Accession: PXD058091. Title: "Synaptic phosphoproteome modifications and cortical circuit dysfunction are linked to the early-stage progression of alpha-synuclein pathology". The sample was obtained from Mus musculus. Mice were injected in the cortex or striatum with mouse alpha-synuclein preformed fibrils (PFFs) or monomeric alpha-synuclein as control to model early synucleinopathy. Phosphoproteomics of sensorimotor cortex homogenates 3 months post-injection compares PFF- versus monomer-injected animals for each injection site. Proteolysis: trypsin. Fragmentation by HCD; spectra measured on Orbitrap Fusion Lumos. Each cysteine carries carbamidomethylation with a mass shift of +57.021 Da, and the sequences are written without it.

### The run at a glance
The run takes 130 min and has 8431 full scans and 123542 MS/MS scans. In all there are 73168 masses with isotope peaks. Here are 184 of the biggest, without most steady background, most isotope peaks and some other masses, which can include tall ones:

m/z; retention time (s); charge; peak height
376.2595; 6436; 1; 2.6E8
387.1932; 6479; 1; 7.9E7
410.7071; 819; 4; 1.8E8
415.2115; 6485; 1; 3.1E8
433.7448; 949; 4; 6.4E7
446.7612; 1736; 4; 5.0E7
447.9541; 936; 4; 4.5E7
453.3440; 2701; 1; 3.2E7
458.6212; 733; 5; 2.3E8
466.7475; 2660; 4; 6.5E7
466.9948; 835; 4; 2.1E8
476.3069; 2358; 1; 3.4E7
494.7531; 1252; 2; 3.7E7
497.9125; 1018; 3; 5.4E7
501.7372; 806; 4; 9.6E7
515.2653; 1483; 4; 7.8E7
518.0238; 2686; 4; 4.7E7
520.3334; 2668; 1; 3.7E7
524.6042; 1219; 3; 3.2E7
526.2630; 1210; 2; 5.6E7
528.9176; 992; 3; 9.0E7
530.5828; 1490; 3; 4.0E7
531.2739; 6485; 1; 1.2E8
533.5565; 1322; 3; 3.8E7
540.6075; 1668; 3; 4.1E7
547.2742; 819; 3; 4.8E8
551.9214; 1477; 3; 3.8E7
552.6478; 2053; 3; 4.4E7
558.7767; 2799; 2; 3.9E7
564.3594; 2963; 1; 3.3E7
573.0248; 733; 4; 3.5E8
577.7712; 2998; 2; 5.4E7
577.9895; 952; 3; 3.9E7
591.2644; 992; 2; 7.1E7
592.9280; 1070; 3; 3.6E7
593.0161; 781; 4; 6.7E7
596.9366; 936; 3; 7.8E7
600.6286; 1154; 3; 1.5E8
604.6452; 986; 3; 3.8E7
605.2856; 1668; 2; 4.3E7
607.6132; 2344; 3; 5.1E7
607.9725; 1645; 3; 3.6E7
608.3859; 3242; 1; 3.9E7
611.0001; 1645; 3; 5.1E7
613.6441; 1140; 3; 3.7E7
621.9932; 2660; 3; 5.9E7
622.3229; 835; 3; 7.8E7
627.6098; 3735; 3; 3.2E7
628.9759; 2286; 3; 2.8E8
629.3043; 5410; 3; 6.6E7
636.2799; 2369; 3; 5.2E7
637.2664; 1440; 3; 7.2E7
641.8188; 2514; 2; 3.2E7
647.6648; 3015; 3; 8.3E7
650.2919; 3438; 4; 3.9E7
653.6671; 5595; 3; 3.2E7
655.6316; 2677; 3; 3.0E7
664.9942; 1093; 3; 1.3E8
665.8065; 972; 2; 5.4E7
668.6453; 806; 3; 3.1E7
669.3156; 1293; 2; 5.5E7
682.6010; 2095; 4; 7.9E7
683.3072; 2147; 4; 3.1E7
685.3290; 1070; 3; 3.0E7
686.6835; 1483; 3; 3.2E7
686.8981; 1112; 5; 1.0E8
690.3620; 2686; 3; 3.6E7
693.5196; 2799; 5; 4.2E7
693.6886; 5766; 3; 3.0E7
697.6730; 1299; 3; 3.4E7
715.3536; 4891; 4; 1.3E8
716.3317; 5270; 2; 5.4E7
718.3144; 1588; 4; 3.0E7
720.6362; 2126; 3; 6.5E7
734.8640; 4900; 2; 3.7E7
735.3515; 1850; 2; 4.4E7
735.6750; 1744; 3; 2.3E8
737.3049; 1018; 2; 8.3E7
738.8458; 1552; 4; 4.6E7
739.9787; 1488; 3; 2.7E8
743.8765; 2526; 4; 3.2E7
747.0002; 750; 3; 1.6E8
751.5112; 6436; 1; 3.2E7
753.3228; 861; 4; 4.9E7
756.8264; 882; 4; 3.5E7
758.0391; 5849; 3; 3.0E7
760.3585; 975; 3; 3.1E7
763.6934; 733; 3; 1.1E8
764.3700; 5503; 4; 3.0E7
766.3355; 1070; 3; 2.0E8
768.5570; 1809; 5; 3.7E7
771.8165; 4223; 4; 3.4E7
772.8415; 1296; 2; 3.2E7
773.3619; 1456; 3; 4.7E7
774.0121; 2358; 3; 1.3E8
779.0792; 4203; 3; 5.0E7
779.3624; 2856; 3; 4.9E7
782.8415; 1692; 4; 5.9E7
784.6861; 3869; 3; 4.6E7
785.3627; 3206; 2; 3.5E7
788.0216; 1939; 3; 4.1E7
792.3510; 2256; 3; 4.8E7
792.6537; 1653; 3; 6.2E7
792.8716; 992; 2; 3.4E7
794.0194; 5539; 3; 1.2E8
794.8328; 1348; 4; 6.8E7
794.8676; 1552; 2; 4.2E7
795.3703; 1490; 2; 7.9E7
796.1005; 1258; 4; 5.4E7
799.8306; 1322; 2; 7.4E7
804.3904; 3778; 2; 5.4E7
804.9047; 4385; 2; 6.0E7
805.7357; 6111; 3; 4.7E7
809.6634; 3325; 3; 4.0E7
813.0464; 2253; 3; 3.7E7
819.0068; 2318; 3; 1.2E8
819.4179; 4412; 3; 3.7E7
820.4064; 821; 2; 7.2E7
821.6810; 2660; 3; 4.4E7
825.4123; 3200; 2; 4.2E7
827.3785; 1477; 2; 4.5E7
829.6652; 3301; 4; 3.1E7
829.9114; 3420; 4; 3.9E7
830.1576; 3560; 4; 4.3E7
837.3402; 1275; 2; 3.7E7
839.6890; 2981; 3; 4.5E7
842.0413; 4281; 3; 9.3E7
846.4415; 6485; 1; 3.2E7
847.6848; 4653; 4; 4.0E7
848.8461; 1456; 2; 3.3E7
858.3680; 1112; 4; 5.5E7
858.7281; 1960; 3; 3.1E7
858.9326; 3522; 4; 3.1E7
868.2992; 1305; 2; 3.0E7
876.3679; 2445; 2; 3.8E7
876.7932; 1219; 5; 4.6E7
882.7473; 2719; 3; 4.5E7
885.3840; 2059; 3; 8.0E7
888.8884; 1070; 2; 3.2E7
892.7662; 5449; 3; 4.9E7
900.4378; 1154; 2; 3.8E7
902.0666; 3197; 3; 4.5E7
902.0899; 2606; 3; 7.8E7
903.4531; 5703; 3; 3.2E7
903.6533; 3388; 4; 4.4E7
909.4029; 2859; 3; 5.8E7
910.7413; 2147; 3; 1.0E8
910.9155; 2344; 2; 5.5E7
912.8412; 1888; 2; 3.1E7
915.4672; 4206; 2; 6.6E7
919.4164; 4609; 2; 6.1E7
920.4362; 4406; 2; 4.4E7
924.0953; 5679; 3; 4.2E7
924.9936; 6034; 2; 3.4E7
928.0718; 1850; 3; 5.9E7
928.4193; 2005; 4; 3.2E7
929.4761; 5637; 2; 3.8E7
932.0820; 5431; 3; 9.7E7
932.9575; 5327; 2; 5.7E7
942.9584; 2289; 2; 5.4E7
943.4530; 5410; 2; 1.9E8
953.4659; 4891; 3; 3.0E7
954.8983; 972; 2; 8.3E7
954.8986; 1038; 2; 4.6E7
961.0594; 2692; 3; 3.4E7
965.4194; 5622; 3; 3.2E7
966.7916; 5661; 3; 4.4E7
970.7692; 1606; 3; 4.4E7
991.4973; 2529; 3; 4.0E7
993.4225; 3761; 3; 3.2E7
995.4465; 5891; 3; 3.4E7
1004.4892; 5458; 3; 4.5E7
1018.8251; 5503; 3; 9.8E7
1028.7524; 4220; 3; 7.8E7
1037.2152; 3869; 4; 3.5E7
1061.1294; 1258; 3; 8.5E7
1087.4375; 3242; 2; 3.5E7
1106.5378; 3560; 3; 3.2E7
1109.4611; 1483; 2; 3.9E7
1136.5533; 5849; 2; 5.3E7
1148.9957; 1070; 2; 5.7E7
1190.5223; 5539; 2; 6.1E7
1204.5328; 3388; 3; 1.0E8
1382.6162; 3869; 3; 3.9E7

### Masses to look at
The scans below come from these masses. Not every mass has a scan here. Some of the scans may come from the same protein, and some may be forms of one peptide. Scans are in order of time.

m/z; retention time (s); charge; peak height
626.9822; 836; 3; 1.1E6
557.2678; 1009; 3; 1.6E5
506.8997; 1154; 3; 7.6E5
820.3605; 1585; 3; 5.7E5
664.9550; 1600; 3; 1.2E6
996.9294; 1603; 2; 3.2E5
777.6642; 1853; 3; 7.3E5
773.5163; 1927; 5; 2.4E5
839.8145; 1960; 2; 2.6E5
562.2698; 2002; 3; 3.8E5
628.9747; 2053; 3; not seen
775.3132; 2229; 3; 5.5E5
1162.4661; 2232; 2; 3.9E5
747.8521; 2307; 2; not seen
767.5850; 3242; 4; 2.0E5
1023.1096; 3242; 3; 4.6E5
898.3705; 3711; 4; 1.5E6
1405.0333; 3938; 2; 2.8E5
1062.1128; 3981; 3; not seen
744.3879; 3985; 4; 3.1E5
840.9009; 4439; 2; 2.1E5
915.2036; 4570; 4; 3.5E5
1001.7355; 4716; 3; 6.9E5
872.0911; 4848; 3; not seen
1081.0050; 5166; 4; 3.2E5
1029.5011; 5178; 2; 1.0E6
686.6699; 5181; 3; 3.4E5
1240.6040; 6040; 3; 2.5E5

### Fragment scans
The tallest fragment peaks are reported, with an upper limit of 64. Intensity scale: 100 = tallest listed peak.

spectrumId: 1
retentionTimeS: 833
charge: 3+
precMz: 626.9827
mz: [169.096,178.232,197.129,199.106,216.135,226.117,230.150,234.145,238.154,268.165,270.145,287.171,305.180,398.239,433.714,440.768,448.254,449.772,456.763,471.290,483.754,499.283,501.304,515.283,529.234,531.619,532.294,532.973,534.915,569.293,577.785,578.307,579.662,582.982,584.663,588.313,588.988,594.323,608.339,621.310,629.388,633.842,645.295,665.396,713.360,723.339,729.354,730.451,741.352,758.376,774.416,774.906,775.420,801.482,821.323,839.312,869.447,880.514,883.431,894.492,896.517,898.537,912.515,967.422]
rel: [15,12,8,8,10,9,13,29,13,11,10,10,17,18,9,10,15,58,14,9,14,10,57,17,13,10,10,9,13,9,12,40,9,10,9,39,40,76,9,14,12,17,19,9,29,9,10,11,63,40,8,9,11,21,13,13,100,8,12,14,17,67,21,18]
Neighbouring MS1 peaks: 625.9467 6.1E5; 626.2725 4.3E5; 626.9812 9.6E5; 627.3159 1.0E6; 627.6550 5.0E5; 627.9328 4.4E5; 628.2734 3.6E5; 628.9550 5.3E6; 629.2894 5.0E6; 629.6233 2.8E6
Peak identities: nothing assigned
Peptide call: unknown

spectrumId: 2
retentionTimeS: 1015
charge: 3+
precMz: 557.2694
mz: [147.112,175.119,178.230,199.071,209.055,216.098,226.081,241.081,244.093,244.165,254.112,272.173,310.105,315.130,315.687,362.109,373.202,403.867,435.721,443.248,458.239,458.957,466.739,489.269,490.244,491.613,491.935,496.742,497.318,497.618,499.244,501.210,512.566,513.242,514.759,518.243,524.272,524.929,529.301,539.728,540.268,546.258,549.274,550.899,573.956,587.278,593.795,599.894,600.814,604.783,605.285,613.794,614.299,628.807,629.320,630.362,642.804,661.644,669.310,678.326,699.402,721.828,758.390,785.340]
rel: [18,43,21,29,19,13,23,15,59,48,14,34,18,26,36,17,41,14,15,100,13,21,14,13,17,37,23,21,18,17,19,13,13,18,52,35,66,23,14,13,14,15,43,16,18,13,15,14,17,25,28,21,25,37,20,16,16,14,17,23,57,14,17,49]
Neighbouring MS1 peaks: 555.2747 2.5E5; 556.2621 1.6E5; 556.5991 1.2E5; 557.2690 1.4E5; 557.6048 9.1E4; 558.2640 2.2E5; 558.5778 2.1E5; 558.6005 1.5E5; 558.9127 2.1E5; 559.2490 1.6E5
Peak identities: 147.112 [y1 +K], 244.165 [y2 +P], 628.807 [y13++], 244.093 [b2 +DQ], 315.130 [b3 +A], 785.340 [b9], 499.244 [y9-NH3++], 226.081 [b2-H2O], 216.098 [a2]
Peptide call: DQAVGAGGEFGGHDKPK
Estimated probability: 90%
Source protein: Vesicular inhibitory amino acid transporter (Slc32a1, O35633)

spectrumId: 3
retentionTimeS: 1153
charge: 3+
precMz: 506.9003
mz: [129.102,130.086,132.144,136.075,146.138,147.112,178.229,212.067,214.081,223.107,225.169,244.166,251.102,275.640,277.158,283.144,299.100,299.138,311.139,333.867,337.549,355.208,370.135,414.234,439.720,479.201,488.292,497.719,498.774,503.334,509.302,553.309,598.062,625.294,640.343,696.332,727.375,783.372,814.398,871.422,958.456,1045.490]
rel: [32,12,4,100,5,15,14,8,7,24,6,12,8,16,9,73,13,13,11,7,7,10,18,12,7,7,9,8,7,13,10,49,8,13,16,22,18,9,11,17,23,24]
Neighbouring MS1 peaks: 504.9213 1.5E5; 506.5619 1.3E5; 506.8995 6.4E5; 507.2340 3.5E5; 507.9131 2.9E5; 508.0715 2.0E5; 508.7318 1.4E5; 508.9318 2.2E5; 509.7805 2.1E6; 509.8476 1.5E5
Peak identities: 147.112 [y1 +K], 355.208 [y3 +HA], 553.309 [y5 +PT], 277.158 [y5++], 640.343 [y6 +S], 727.375 [y7 +S], 814.398 [y8 +S], 871.422 [y9 +G], 958.456 [y10 +S], 1045.490 [y11 +S], 311.139 [b2 +FY], 129.102 [y1-H2O], 130.086 [y1-NH3], 283.144 [a2], 223.107 [internal YS-CO], 251.102 [internal YS], 136.075 [immonium Y]
Peptide call: FYYSSGSSSPTHAK
Estimated probability: 99%
Source protein: Claudin-11 (Cldn11, Q60771)

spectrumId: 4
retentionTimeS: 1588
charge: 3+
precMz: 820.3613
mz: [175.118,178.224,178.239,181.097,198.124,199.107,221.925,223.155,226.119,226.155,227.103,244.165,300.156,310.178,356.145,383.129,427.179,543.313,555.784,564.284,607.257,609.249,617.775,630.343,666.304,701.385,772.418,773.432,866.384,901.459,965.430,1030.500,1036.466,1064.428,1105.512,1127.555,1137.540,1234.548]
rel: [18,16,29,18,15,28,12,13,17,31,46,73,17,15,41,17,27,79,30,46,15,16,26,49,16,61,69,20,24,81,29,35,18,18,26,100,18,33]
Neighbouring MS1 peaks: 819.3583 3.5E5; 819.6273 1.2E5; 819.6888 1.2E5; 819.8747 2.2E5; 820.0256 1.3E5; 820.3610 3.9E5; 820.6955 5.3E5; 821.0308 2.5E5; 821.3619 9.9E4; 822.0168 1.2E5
Peak identities: 244.165 [y2 +PK], 543.313 [y5 +PTT], 630.343 [y6 +S], 701.385 [y7 +A], 772.418 [y8 +A], 901.459 [y9 +E], 1030.500 [y10 +E], 1127.555 [y11 +P], 564.284 [y11++], 383.129 [b3 +KSS(ph)], 965.430 [b8], 1036.466 [b9 +A], 226.155 [y2-H2O], 198.124 [b2-H2O], 199.107 [b2-NH3], 617.775 [b11-H3PO4++], 227.103 [internal EP], 300.156 [internal EVA], 356.145 [internal EPE], 427.179 [internal PEEA]
Peptide call: KSS(ph)PKEEVAS(ph)EPEEAASPTTPK
Estimated probability: 55%
Other contenders: KS(ph)SPKEEVAS(ph)EPEEAASPTTPK 30%; KS(ph)S(ph)PKEEVASEPEEAASPTTPK 15%
Source protein: Nucleolar protein 56 (Nop56, Q9D6Z1)

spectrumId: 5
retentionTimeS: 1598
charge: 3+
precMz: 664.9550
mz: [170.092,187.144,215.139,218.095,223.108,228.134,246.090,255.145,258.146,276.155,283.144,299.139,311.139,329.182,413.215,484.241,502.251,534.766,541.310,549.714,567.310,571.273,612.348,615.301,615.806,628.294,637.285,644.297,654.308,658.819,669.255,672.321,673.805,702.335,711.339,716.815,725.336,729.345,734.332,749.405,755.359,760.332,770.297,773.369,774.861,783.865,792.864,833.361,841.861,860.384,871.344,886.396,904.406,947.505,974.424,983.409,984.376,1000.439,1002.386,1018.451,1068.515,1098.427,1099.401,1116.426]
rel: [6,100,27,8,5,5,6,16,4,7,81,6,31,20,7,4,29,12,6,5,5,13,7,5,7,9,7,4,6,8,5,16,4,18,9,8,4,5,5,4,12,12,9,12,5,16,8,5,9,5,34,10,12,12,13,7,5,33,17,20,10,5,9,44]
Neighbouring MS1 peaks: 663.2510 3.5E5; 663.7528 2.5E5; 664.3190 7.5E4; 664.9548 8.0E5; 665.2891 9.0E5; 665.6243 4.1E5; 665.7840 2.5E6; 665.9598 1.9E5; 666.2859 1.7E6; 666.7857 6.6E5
Peak identities: 255.145 [y2 +HV], 413.215 [y4 +SA], 541.310 [y5 +K], 612.348 [y6 +A], 749.405 [y7 +H], 947.505 [y9 +PT], 716.815 [y14++], 760.332 [y15++ +S], 841.861 [y16++ +Y], 311.139 [b2 +FY], 711.339 [y15-H3PO4++], 283.144 [a2]
Peptide call: FYYSSGSSS(ph)PTHAKSAHV
Estimated probability: 55%
Other contenders: FYYSS(ph)GSSSPTHAKSAHV 15%; FYYSSGSS(ph)SPTHAKSAHV 10%; FYYSSGS(ph)SSPTHAKSAHV 10%
Source protein: Claudin-11 (Cldn11, Q60771)

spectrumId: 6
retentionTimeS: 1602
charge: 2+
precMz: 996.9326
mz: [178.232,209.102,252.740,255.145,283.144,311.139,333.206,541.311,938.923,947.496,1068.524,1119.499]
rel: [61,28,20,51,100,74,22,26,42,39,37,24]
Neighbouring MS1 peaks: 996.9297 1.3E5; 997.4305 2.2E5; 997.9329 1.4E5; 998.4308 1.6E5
Peak identities: 255.145 [y2 +HV], 541.311 [y5 +KSA], 947.496 [y9], 311.139 [b2 +FY], 283.144 [a2], 209.102 [internal HA]
Peptide call: FYYSSGSSS(ph)PTHAKSAHV
Estimated probability: 35%
Other contenders: FYYSSGS(ph)SSPTHAKSAHV 5%; FYYS(ph)SGSSSPTHAKSAHV 5%; FYYSS(ph)GSSSPTHAKSAHV 5%
Source protein: Claudin-11 (Cldn11, Q60771), if the peptide is right

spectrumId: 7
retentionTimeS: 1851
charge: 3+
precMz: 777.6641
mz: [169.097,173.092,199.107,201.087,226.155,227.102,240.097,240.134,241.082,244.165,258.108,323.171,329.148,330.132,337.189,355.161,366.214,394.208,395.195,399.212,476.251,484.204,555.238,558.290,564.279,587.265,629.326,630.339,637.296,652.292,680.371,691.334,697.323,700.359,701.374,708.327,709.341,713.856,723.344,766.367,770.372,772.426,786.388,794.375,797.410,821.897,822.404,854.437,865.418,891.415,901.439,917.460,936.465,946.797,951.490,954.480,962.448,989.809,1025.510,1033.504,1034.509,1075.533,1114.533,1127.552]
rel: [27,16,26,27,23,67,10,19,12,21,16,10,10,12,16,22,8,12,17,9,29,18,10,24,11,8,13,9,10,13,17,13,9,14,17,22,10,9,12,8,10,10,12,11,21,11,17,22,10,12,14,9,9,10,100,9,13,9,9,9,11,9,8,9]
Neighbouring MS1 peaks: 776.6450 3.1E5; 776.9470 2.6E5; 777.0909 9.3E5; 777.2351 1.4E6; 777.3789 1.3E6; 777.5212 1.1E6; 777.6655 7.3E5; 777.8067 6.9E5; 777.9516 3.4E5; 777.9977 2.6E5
Peak identities: 244.165 [y2 +PK], 630.339 [y6], 701.374 [y7 +A], 772.426 [y8 +A], 1127.552 [y11 +PEE], 564.279 [y11++], 821.897 [y16++], 226.155 [y2-H2O], 1033.504 [y20-H3PO4++], 822.404 [y16++ isotope]
Peptide call: S(ph)S(ph)PKEEVASEPEEAASPTTPK
Estimated probability: 55%
Other contenders: SS(ph)PKEEVAS(ph)EPEEAASPTTPK 15%; S(ph)SPKEEVAS(ph)EPEEAASPTTPK 15%
Source protein: Nucleolar protein 56 (Nop56, Q9D6Z1)

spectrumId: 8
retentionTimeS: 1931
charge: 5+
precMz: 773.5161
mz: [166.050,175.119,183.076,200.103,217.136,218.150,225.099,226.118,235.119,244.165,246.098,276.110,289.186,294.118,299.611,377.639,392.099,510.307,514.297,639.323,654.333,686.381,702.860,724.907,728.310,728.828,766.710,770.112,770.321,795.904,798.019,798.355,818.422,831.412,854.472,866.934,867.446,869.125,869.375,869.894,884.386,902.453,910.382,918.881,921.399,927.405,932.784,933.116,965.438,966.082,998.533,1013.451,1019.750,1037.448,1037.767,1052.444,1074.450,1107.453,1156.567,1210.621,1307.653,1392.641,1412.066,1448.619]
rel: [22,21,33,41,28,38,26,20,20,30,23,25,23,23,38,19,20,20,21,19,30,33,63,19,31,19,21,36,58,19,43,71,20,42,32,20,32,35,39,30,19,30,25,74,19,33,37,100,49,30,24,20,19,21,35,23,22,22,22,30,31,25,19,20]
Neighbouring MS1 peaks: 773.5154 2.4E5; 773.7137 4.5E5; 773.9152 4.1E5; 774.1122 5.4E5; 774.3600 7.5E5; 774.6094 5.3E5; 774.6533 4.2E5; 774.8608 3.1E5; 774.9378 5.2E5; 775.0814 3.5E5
Peak identities: 218.150 [y2 +AK], 289.186 [y3 +A], 728.310 [y12++], 798.019 [y21+++], 1037.448 [y27+++], 225.099 [b2 +HS], 392.099 [b3 +S(ph)], 377.639 [b6++ +PHQ], 294.118 [b3-H3PO4], 770.112 [precursor-NH3^5], 798.355 [y21+++ isotope]
Peptide call: HSS(ph)PHQSEDEEEPRDGPLGEDSERYDEEEEAAK
Estimated probability: 55%
Source protein: Glycogen [starch] synthase, muscle (Gys1, Q9Z1E4), if the peptide is right

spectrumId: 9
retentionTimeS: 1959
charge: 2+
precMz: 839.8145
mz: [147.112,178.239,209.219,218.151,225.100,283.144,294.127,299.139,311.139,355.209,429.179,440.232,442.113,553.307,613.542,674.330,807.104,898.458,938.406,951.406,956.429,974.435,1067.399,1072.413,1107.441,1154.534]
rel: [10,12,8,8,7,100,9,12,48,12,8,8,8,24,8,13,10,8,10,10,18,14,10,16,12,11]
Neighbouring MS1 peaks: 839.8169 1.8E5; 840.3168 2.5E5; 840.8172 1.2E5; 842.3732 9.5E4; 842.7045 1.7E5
Peak identities: 147.112 [y1 +K], 218.151 [y2 +A], 355.209 [y3 +H], 553.307 [y5 +PT], 951.406 [y9], 311.139 [b2 +FY], 1107.441 [y11-H3PO4], 283.144 [a2]
Peptide call: FYYS(ph)SGSSS(ph)PTHAK
Estimated probability: 25%
Other contenders: FYYSS(ph)GSSS(ph)PTHAK 25%; FYYSSGS(ph)SS(ph)PTHAK 10%; FYYSSGSS(ph)S(ph)PTHAK 10%
Source protein: Claudin-11 (Cldn11, Q60771), if the peptide is right

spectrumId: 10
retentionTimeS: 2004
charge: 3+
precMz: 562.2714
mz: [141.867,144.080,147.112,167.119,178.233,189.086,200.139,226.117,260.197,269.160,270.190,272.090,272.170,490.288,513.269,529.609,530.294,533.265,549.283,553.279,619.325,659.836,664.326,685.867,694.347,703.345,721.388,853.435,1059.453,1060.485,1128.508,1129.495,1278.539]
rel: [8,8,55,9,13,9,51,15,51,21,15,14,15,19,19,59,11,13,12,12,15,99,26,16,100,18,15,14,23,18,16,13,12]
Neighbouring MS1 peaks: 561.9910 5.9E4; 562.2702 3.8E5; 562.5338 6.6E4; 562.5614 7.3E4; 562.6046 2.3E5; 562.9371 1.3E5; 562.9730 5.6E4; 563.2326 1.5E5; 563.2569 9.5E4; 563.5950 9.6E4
Peak identities: 147.112 [y1 +K], 260.197 [y2 +I], 490.288 [y4 +TE], 619.325 [y5 +E], 853.435 [y7 +SF], 533.265 [y9++ +PD], 659.836 [y11++ +PR], 200.139 [b2 +AK], 694.347 [y12-H3PO4++], 269.160 [b3-H3PO4], 549.283 [b10-H3PO4++], 1278.539 [b11-H2O], 664.326 [b12-H3PO4++], 529.609 [precursor-H3PO4+++]
Peptide call: AKS(ph)PRPDSFETEIK
Estimated probability: 99%
Source protein: Rab3 GTPase-activating protein non-catalytic subunit (Rab3gap2, Q8BMG7)

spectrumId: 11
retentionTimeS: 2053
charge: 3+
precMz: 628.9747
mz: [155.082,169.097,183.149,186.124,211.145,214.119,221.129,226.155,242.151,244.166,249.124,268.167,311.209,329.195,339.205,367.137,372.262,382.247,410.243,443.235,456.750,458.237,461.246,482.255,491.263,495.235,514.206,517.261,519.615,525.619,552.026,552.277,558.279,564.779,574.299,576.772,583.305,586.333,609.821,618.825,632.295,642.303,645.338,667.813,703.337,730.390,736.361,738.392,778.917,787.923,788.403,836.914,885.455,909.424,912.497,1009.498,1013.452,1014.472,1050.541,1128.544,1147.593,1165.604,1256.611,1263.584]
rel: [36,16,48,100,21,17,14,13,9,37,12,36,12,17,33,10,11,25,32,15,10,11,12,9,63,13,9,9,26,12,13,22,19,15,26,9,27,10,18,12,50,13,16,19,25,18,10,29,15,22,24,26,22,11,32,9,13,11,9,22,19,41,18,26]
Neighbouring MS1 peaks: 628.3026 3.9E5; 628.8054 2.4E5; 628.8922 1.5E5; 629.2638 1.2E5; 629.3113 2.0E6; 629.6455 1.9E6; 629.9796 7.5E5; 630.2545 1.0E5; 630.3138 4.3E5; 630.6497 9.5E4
Peak identities: 244.166 [y2 +PK], 372.262 [y3 +K], 738.392 [y7], 885.455 [y8 +F], 443.235 [y8++], 1128.544 [y11 +GGE], 564.779 [y11++], 1256.611 [y13 +GA], 226.155 [y2-H2O]
Peptide call: SKDQAVGAGGEFGGHDKPK
Estimated probability: 80%
Source protein: Vesicular inhibitory amino acid transporter (Slc32a1, O35633), if the peptide is right

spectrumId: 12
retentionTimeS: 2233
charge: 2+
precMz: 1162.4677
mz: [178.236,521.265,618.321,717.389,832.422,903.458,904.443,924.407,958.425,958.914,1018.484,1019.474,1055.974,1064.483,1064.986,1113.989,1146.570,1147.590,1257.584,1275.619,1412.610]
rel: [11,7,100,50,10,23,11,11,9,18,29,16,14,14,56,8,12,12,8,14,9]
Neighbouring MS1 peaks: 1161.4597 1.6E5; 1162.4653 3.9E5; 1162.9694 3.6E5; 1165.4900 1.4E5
Peak identities: 521.265 [y5], 618.321 [y6 +P], 717.389 [y7 +V], 832.422 [y8 +D], 903.458 [y9 +A], 1018.484 [y10 +D], 1146.570 [y11 +K], 1275.619 [y12 +E], 1257.584 [y12-H2O]
Peptide call: VLS(ph)DS(ph)EEEEKDADVPGTSTR
Estimated probability: 90%
Source protein: PH-interacting protein (Phip, Q8VDD9)

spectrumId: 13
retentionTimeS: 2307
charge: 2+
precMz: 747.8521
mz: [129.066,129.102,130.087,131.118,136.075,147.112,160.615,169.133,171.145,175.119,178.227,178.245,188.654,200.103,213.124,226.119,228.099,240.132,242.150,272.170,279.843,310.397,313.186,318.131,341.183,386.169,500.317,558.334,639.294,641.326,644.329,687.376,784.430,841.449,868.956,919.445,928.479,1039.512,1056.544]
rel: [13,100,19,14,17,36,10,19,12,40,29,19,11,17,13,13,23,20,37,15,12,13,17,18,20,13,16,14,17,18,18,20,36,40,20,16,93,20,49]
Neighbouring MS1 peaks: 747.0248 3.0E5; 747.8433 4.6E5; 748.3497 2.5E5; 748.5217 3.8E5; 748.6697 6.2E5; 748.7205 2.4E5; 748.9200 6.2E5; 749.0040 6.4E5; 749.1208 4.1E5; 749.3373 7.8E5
Peak identities: 175.119 [y1 +R], 558.334 [y5], 687.376 [y6 +E], 784.430 [y7 +P], 841.449 [y8 +G], 928.479 [y9 +S], 1056.544 [y10 +Q], 1039.512 [y10-NH3], 228.099 [b3-H3PO4], 341.183 [b4-H3PO4]
Peptide call: SGT(ph)IQSGPEGNLVR
Estimated probability: 60%
Other contenders: S(ph)GTIQSGPEGNLVR 40%
Source protein: Volume-regulated anion channel subunit LRRC8C (Lrrc8c, Q8R502)

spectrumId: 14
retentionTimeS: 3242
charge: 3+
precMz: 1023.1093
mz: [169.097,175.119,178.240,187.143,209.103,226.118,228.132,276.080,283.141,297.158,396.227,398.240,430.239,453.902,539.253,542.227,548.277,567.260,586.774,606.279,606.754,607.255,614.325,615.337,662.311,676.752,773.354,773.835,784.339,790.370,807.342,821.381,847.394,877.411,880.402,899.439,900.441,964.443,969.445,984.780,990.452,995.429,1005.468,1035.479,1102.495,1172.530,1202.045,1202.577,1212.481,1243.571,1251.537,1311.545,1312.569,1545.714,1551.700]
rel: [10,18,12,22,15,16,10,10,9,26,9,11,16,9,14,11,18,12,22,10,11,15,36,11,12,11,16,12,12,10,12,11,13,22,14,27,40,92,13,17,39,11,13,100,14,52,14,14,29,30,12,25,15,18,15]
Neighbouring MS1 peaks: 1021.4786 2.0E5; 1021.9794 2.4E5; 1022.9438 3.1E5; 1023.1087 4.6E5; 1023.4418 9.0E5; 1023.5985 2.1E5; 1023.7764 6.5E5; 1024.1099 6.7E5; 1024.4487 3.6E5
Peak identities: 175.119 [y1 +R], 548.277 [y6], 662.311 [y7 +N], 790.370 [y8 +Q], 877.411 [y9 +S], 964.443 [y10 +S], 1035.479 [y11 +A], 1172.530 [y12 +H], 586.774 [y12++], 1243.571 [y13 +A], 1545.714 [y16 +NST], 773.354 [y16++], 821.381 [y17-NH3++], 1202.045 [y25-H2O++], 297.158 [b4-H3PO4], 807.342 [b10-H3PO4], 542.227 [b12-H3PO4++], 1212.481 [b13-H3PO4], 606.754 [b13-H3PO4++], 1311.545 [b14-H3PO4], 1251.537 [b25-H2O++], 990.452 [precursor-H3PO4+++], 209.103 [internal AH], 228.132 [internal LN], 607.255 [b13-H3PO4++ isotope]
Peptide call: VGGT(ph)N(deam)HGGGSFEEVLNSTAHASSQNASAGSR
Estimated probability: 85%
Source protein: Tpd52l1 protein (Tpd52l1, B2RUC1)

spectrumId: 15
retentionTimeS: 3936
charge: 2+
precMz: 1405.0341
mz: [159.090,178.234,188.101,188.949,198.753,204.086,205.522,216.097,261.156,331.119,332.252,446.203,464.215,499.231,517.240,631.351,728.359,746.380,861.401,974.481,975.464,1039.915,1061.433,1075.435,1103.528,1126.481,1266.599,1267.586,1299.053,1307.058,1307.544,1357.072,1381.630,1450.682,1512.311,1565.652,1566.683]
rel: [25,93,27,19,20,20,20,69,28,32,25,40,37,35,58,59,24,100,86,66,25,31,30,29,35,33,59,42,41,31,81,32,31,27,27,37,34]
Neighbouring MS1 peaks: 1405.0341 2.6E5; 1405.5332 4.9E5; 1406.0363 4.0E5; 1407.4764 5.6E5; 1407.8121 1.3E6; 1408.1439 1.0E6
Peak identities: 261.156 [y2 +NK], 631.351 [y5 +RDV], 746.380 [y6 +D], 861.401 [y7 +D], 974.481 [y8 +I], 1103.528 [y9 +E], 1266.599 [y10 +Y], 1381.630 [y11 +D], 216.097 [b2 +NT], 464.215 [b4 +FT], 728.359 [y6-H2O], 1565.652 [y13-H3PO4], 446.203 [b4-H2O], 517.240 [b5-H2O], 188.101 [a2], 159.090 [immonium W]
Peptide call: NTFTAWS(ph)EEDS(ph)DYEIDDRDVNK
Estimated probability: 80%
Other contenders: NTFT(ph)AWSEEDS(ph)DYEIDDRDVNK 15%
Source protein: La-related protein 1 (Larp1, Q6ZQ58)

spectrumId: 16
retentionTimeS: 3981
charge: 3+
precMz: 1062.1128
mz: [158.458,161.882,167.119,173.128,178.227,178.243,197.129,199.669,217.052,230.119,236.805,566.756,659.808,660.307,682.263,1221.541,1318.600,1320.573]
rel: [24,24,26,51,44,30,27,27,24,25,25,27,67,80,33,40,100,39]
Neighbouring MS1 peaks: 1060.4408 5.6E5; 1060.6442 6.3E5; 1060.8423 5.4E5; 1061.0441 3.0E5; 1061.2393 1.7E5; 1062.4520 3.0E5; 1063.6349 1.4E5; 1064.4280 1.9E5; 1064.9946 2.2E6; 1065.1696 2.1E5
Peak identities: 1221.541 [y11], 1318.600 [y12 +P], 659.808 [y12++], 173.128 [a2], 660.307 [y12++ isotope]
Peptide call: SLTEMSSDFGHSS(ph)PPPQPPSMNSLSSENR as its M+1 isotope
Estimated probability: 20%
Other contenders: S(ph)LTEMSSDFGHSSPPPQPPSMNSLSSENR as its M+1 isotope 10%; S(ph)LTEMSSDFGHSSPPPQ(deam)PPSMNSLSSENR 10%; SLTEMS(ph)SDFGHSSPPPQPPSMNSLSSENR as its M+1 isotope 5%
Source protein: Ubiquitin carboxyl-terminal hydrolase CYLD (Cyld, Q80TQ2), if the peptide is right

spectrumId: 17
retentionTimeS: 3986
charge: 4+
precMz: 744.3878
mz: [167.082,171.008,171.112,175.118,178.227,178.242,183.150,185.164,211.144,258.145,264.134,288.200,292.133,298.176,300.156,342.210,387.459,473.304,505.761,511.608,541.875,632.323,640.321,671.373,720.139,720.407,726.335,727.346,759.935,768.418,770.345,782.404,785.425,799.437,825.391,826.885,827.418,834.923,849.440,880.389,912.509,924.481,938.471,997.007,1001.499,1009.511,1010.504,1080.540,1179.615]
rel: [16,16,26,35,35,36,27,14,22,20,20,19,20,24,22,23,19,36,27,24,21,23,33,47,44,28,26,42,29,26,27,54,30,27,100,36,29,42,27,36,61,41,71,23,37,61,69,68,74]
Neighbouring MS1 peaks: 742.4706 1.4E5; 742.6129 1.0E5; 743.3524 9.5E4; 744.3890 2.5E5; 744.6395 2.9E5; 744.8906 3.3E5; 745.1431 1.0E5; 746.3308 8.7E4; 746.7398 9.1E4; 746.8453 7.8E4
Peak identities: 473.304 [y4], 1010.504 [y8], 632.323 [y17+++], 171.112 [b2 +AV], 300.156 [b3 +E], 726.335 [b7], 825.391 [b8 +V], 938.471 [b9 +I], 1009.511 [b10 +A], 1080.540 [b11 +A], 1179.615 [b12 +V], 671.373 [y6-H3PO4], 799.437 [y7-H3PO4], 880.389 [y7-NH3], 912.509 [y8-H3PO4], 785.425 [y15-H3PO4++], 924.481 [b19-H2O++], 183.150 [internal PL-CO], 211.144 [internal PL], 258.145 [internal SAV], 298.176 [internal PLS]
Peptide call: AVEMHSAVIAAVKPLSSSSVLQES(ph)PTKK
Estimated probability: 90%
Source protein: Zinc finger CCCH domain-containing protein 11A (Zc3h11a, Q6NZF1)

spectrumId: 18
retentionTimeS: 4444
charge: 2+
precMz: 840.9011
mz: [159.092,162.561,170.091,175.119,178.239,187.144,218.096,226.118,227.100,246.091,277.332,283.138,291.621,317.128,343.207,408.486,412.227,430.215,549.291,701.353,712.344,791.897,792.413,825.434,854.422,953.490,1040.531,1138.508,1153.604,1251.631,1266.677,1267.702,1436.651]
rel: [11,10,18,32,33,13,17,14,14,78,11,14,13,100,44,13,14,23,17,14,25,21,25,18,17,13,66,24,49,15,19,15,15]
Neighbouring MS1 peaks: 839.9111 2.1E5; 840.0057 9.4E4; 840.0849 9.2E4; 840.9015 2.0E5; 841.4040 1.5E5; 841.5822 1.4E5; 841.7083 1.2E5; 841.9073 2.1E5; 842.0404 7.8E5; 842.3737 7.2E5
Peak identities: 175.119 [y1 +R], 343.207 [y3 +PA], 1138.508 [y9], 246.091 [b2 +NM], 317.128 [b3 +A], 430.215 [b4 +L], 412.227 [y4-H3PO4], 549.291 [y5-H3PO4], 712.344 [y6-H3PO4], 825.434 [y7-H3PO4], 953.490 [y8-H3PO4], 1040.531 [y9-H3PO4], 1266.677 [y11-H3PO4], 218.096 [a2], 791.897 [precursor-H3PO4++]
Peptide call: NMALLSQLYHS(ph)PAR
Estimated probability: 99%
Source protein: ELAV-like protein 1 (Elavl1, P70372)

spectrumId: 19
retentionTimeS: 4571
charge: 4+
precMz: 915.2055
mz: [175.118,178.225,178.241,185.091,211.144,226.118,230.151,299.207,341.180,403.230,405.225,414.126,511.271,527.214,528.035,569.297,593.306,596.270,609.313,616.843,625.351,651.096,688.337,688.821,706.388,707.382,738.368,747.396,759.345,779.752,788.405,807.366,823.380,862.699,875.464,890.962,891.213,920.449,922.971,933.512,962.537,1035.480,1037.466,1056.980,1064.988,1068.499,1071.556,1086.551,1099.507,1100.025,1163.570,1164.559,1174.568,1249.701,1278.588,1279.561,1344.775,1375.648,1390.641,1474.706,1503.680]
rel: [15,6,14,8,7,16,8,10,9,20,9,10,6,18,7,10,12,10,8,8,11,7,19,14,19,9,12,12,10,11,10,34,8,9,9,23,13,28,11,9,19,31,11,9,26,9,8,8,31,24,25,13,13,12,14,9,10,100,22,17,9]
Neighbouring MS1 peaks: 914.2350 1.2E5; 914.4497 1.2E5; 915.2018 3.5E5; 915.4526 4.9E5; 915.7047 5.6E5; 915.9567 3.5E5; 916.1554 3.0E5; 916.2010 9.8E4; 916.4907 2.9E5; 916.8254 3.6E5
Peak identities: 175.118 [y1 +R], 403.230 [y3 +VE], 807.366 [y7], 920.449 [y8 +L], 1035.480 [y9 +D], 1163.570 [y10 +K], 1278.588 [y11 +D], 1375.648 [y12 +P], 688.337 [y12++], 1474.706 [y13 +V], 211.144 [b2 +LP], 405.225 [b4 +GH], 593.306 [b6 +ST], 706.388 [b7 +I], 933.512 [b9 +LN], 1249.701 [b12 +STK], 625.351 [b12++], 1099.507 [y20-H3PO4++], 616.843 [b12-NH3++], 1344.775 [b13-H2O], 922.971 [b18-H3PO4++], 185.091 [internal PS], 230.151 [internal TK], 341.180 [internal PDK], 569.297 [internal PDKDL]
Peptide call: LPGHSTILNSTKLPSS(ph)DNLQVPDKDLGTMDVER
Estimated probability: 50%
Other contenders: LPGHSTILNSTKLPS(ph)SDNLQVPDKDLGTMDVER 45%
Source protein: Muscarinic acetylcholine receptor M3 (Chrm3, Q9ERZ3)

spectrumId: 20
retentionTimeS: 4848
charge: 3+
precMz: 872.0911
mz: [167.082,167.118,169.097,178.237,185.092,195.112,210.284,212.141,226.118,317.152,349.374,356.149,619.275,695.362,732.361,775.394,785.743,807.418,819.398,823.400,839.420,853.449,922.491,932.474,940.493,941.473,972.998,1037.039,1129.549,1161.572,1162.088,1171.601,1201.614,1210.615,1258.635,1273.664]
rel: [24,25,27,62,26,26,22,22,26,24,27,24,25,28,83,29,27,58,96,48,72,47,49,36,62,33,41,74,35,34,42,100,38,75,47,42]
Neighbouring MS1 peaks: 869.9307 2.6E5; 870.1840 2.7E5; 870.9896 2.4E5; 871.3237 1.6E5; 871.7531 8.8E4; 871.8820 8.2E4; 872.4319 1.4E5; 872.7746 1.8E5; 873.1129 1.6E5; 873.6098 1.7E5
Peak identities: 732.361 [y7], 819.398 [y8 +S], 932.474 [y9 +L], 1171.601 [y12 +PAA], 1258.635 [y13 +S]
Peptide call: KS(ph)SVDLSQVSMLSPAALSPASSSQR as its M+1 isotope
Estimated probability: 20%
Other contenders: KSSVDLS(ph)QVSMLSPAALSPASSSQR as its M+1 isotope 15%; KSS(ph)VDLSQVSMLSPAALSPASSSQR as its M+1 isotope 15%; KSSVDLSQVS(ph)MLSPAALSPASSSQR as its M+1 isotope 10%
Source protein: Transcription factor SPT20 homolog (Supt20h, Q7TT00), if the peptide is right

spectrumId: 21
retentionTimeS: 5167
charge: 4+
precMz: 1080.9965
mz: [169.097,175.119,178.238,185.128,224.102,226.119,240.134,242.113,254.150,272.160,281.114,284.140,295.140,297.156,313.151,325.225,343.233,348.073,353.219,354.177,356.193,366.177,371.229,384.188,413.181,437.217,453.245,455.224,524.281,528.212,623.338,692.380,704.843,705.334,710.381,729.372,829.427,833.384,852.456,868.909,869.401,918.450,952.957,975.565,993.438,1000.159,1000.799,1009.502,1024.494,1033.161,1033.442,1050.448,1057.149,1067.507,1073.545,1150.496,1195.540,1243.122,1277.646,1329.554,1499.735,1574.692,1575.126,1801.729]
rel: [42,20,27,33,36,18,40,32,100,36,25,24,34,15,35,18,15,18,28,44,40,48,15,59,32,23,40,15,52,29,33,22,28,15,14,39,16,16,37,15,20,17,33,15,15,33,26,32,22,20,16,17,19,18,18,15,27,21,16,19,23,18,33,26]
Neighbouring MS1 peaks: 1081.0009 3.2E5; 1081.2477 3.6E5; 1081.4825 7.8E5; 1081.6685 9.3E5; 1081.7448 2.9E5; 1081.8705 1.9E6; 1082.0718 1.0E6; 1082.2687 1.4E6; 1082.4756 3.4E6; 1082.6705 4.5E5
Peak identities: nothing assigned
Peptide call: not identified

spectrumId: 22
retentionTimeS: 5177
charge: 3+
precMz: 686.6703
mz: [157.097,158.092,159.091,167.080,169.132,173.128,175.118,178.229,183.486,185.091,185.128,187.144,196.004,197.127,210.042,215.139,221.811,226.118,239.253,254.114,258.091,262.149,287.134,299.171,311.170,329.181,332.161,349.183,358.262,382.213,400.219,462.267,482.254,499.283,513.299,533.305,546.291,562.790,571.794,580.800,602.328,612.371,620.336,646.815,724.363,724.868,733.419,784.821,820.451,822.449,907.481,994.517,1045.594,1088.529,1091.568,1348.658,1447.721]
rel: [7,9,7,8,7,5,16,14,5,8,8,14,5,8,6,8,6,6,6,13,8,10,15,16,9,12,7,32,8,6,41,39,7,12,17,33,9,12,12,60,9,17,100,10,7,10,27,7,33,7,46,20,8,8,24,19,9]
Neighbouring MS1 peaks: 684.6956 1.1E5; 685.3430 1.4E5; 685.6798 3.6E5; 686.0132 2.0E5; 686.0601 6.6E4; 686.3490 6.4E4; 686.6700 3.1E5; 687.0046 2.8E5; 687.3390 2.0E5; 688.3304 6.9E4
Peak identities: 175.118 [y1 +R], 262.149 [y2 +S], 349.183 [y3 +S], 462.267 [y4 +L], 533.305 [y5 +A], 620.336 [y6 +S], 733.419 [y7 +L], 820.451 [y8 +S], 907.481 [y9 +S], 994.517 [y10 +S], 1091.568 [y11 +P], 546.291 [y11++], 215.139 [b2 +LT], 329.181 [b3 +N], 400.219 [b4 +A], 513.299 [b5 +L], 612.371 [b6 +V], 158.092 [y1-NH3], 602.328 [y6-H2O], 580.800 [y12-H3PO4++], 1348.658 [y14-H3PO4], 1447.721 [y15-H3PO4], 724.363 [y15-H3PO4++], 197.127 [b2-H2O], 311.170 [b3-H2O], 187.144 [a2], 157.097 [internal VG], 167.080 [internal PS-H2O], 185.091 [internal PS], 185.128 [internal AL], 287.134 [internal TNA], 299.171 [internal NAL], 724.868 [y15-H3PO4++ isotope]
Peptide call: LTNALVGMS(ph)PSSSLSALSSR
Estimated probability: 99%
Source protein: a variant or close relative of Kinesin-like protein KIF1A (Kif1a, P33173)

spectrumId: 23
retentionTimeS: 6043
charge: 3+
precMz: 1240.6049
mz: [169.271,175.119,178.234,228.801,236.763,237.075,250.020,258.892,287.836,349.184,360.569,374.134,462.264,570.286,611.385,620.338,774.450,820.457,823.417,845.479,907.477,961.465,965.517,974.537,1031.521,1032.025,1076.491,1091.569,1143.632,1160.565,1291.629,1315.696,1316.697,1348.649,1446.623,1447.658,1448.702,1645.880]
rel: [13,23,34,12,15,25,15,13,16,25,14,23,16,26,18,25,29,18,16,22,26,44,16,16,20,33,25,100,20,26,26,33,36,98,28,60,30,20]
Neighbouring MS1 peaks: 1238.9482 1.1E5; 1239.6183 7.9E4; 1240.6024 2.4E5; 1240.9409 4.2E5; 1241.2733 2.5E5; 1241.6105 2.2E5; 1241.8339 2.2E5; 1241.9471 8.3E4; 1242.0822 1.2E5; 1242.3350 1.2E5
Peak identities: 175.119 [y1 +R], 349.184 [y3 +SS], 462.264 [y4 +L], 620.338 [y6 +SA], 820.457 [y8 +SL], 907.477 [y9 +S], 1091.569 [y11 +PS], 1446.623 [y14 +GMS(ph)], 611.385 [b5], 774.450 [b6 +Y], 845.479 [b7 +A], 1143.632 [b10 +QGL], 1315.696 [b12 +GD], 1031.521 [b19++], 1291.629 [y13-H3PO4], 1348.649 [y14-H3PO4], 1032.025 [b19++ isotope], 1316.697 [b12 isotope]
Peptide call: LRDLLYAQGLGDITDMTNALVGMS(ph)PSSSLSALSSR
Estimated probability: 90%
Source protein: Kinesin-like protein KIF1A (Kif1a, P33173)

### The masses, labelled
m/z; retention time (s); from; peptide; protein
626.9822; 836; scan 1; unknown; -
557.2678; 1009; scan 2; DQAVGAGGEFGGHDKPK; Slc32a1
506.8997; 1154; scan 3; FYYSSGSSSPTHAK; Cldn11
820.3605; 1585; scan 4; KSS(ph)PKEEVAS(ph)EPEEAASPTTPK (site uncertain); Nop56
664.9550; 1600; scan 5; FYYSSGSSS(ph)PTHAKSAHV (site uncertain); Cldn11
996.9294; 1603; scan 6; FYYSSGSSS(ph)PTHAKSAHV (only a guess); Cldn11, if the peptide is right
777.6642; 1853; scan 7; S(ph)S(ph)PKEEVASEPEEAASPTTPK (site uncertain); Nop56
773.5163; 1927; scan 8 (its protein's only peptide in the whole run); HSS(ph)PHQSEDEEEPRDGPLGEDSERYDEEEEAAK (uncertain); Gys1, if the peptide is right (rests on one peptide)
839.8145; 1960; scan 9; FYYS(ph)SGSSS(ph)PTHAK (only a guess); Cldn11, if the peptide is right
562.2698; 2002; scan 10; AKS(ph)PRPDSFETEIK; Rab3gap2
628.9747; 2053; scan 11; SKDQAVGAGGEFGGHDKPK (uncertain); Slc32a1, if the peptide is right
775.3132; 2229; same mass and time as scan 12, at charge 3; VLS(ph)DS(ph)EEEEKDADVPGTSTR; Phip
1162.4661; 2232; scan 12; VLS(ph)DS(ph)EEEEKDADVPGTSTR; Phip
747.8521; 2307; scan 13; SGT(ph)IQSGPEGNLVR (site uncertain); Lrrc8c
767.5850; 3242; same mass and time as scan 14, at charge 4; VGGT(ph)N(deam)HGGGSFEEVLNSTAHASSQNASAGSR; Tpd52l1
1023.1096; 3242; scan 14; VGGT(ph)N(deam)HGGGSFEEVLNSTAHASSQNASAGSR; Tpd52l1
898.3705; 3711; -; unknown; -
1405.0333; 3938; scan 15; NTFTAWS(ph)EEDS(ph)DYEIDDRDVNK (site uncertain); Larp1
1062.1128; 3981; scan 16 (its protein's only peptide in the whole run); SLTEMSSDFGHSS(ph)PPPQPPSMNSLSSENR as its M+1 isotope (only a guess); Cyld, if the peptide is right (rests on one peptide)
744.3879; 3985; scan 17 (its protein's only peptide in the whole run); AVEMHSAVIAAVKPLSSSSVLQES(ph)PTKK; Zc3h11a (rests on one peptide)
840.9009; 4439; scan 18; NMALLSQLYHS(ph)PAR; Elavl1
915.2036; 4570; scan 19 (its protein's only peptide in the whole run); LPGHSTILNSTKLPSS(ph)DNLQVPDKDLGTMDVER (site uncertain); Chrm3 (rests on one peptide)
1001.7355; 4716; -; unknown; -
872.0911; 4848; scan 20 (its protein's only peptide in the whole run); KS(ph)SVDLSQVSMLSPAALSPASSSQR as its M+1 isotope (only a guess); Supt20h, if the peptide is right (rests on one peptide)
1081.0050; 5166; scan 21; unknown; -
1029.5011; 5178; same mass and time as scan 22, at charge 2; LTNALVGMS(ph)PSSSLSALSSR; a variant or close relative of Kif1a
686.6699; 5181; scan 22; LTNALVGMS(ph)PSSSLSALSSR; a variant or close relative of Kif1a
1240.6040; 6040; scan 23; LRDLLYAQGLGDITDMTNALVGMS(ph)PSSSLSALSSR; Kif1a

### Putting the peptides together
- Scans 3 and 5: 2 peptides of Claudin-11 (Cldn11, Q60771). These scans cover residues 190-207 of its 207 residues. Scans 6 and 9 may belong here too.
- Scans 4 and 7: 2 peptides of Nucleolar protein 56 (Nop56, Q9D6Z1). These scans cover residues 527-548 of its 580 residues.
- Scans 22 and 23: 2 peptides of Kinesin-like protein KIF1A (Kif1a, P33173) or of its close relatives.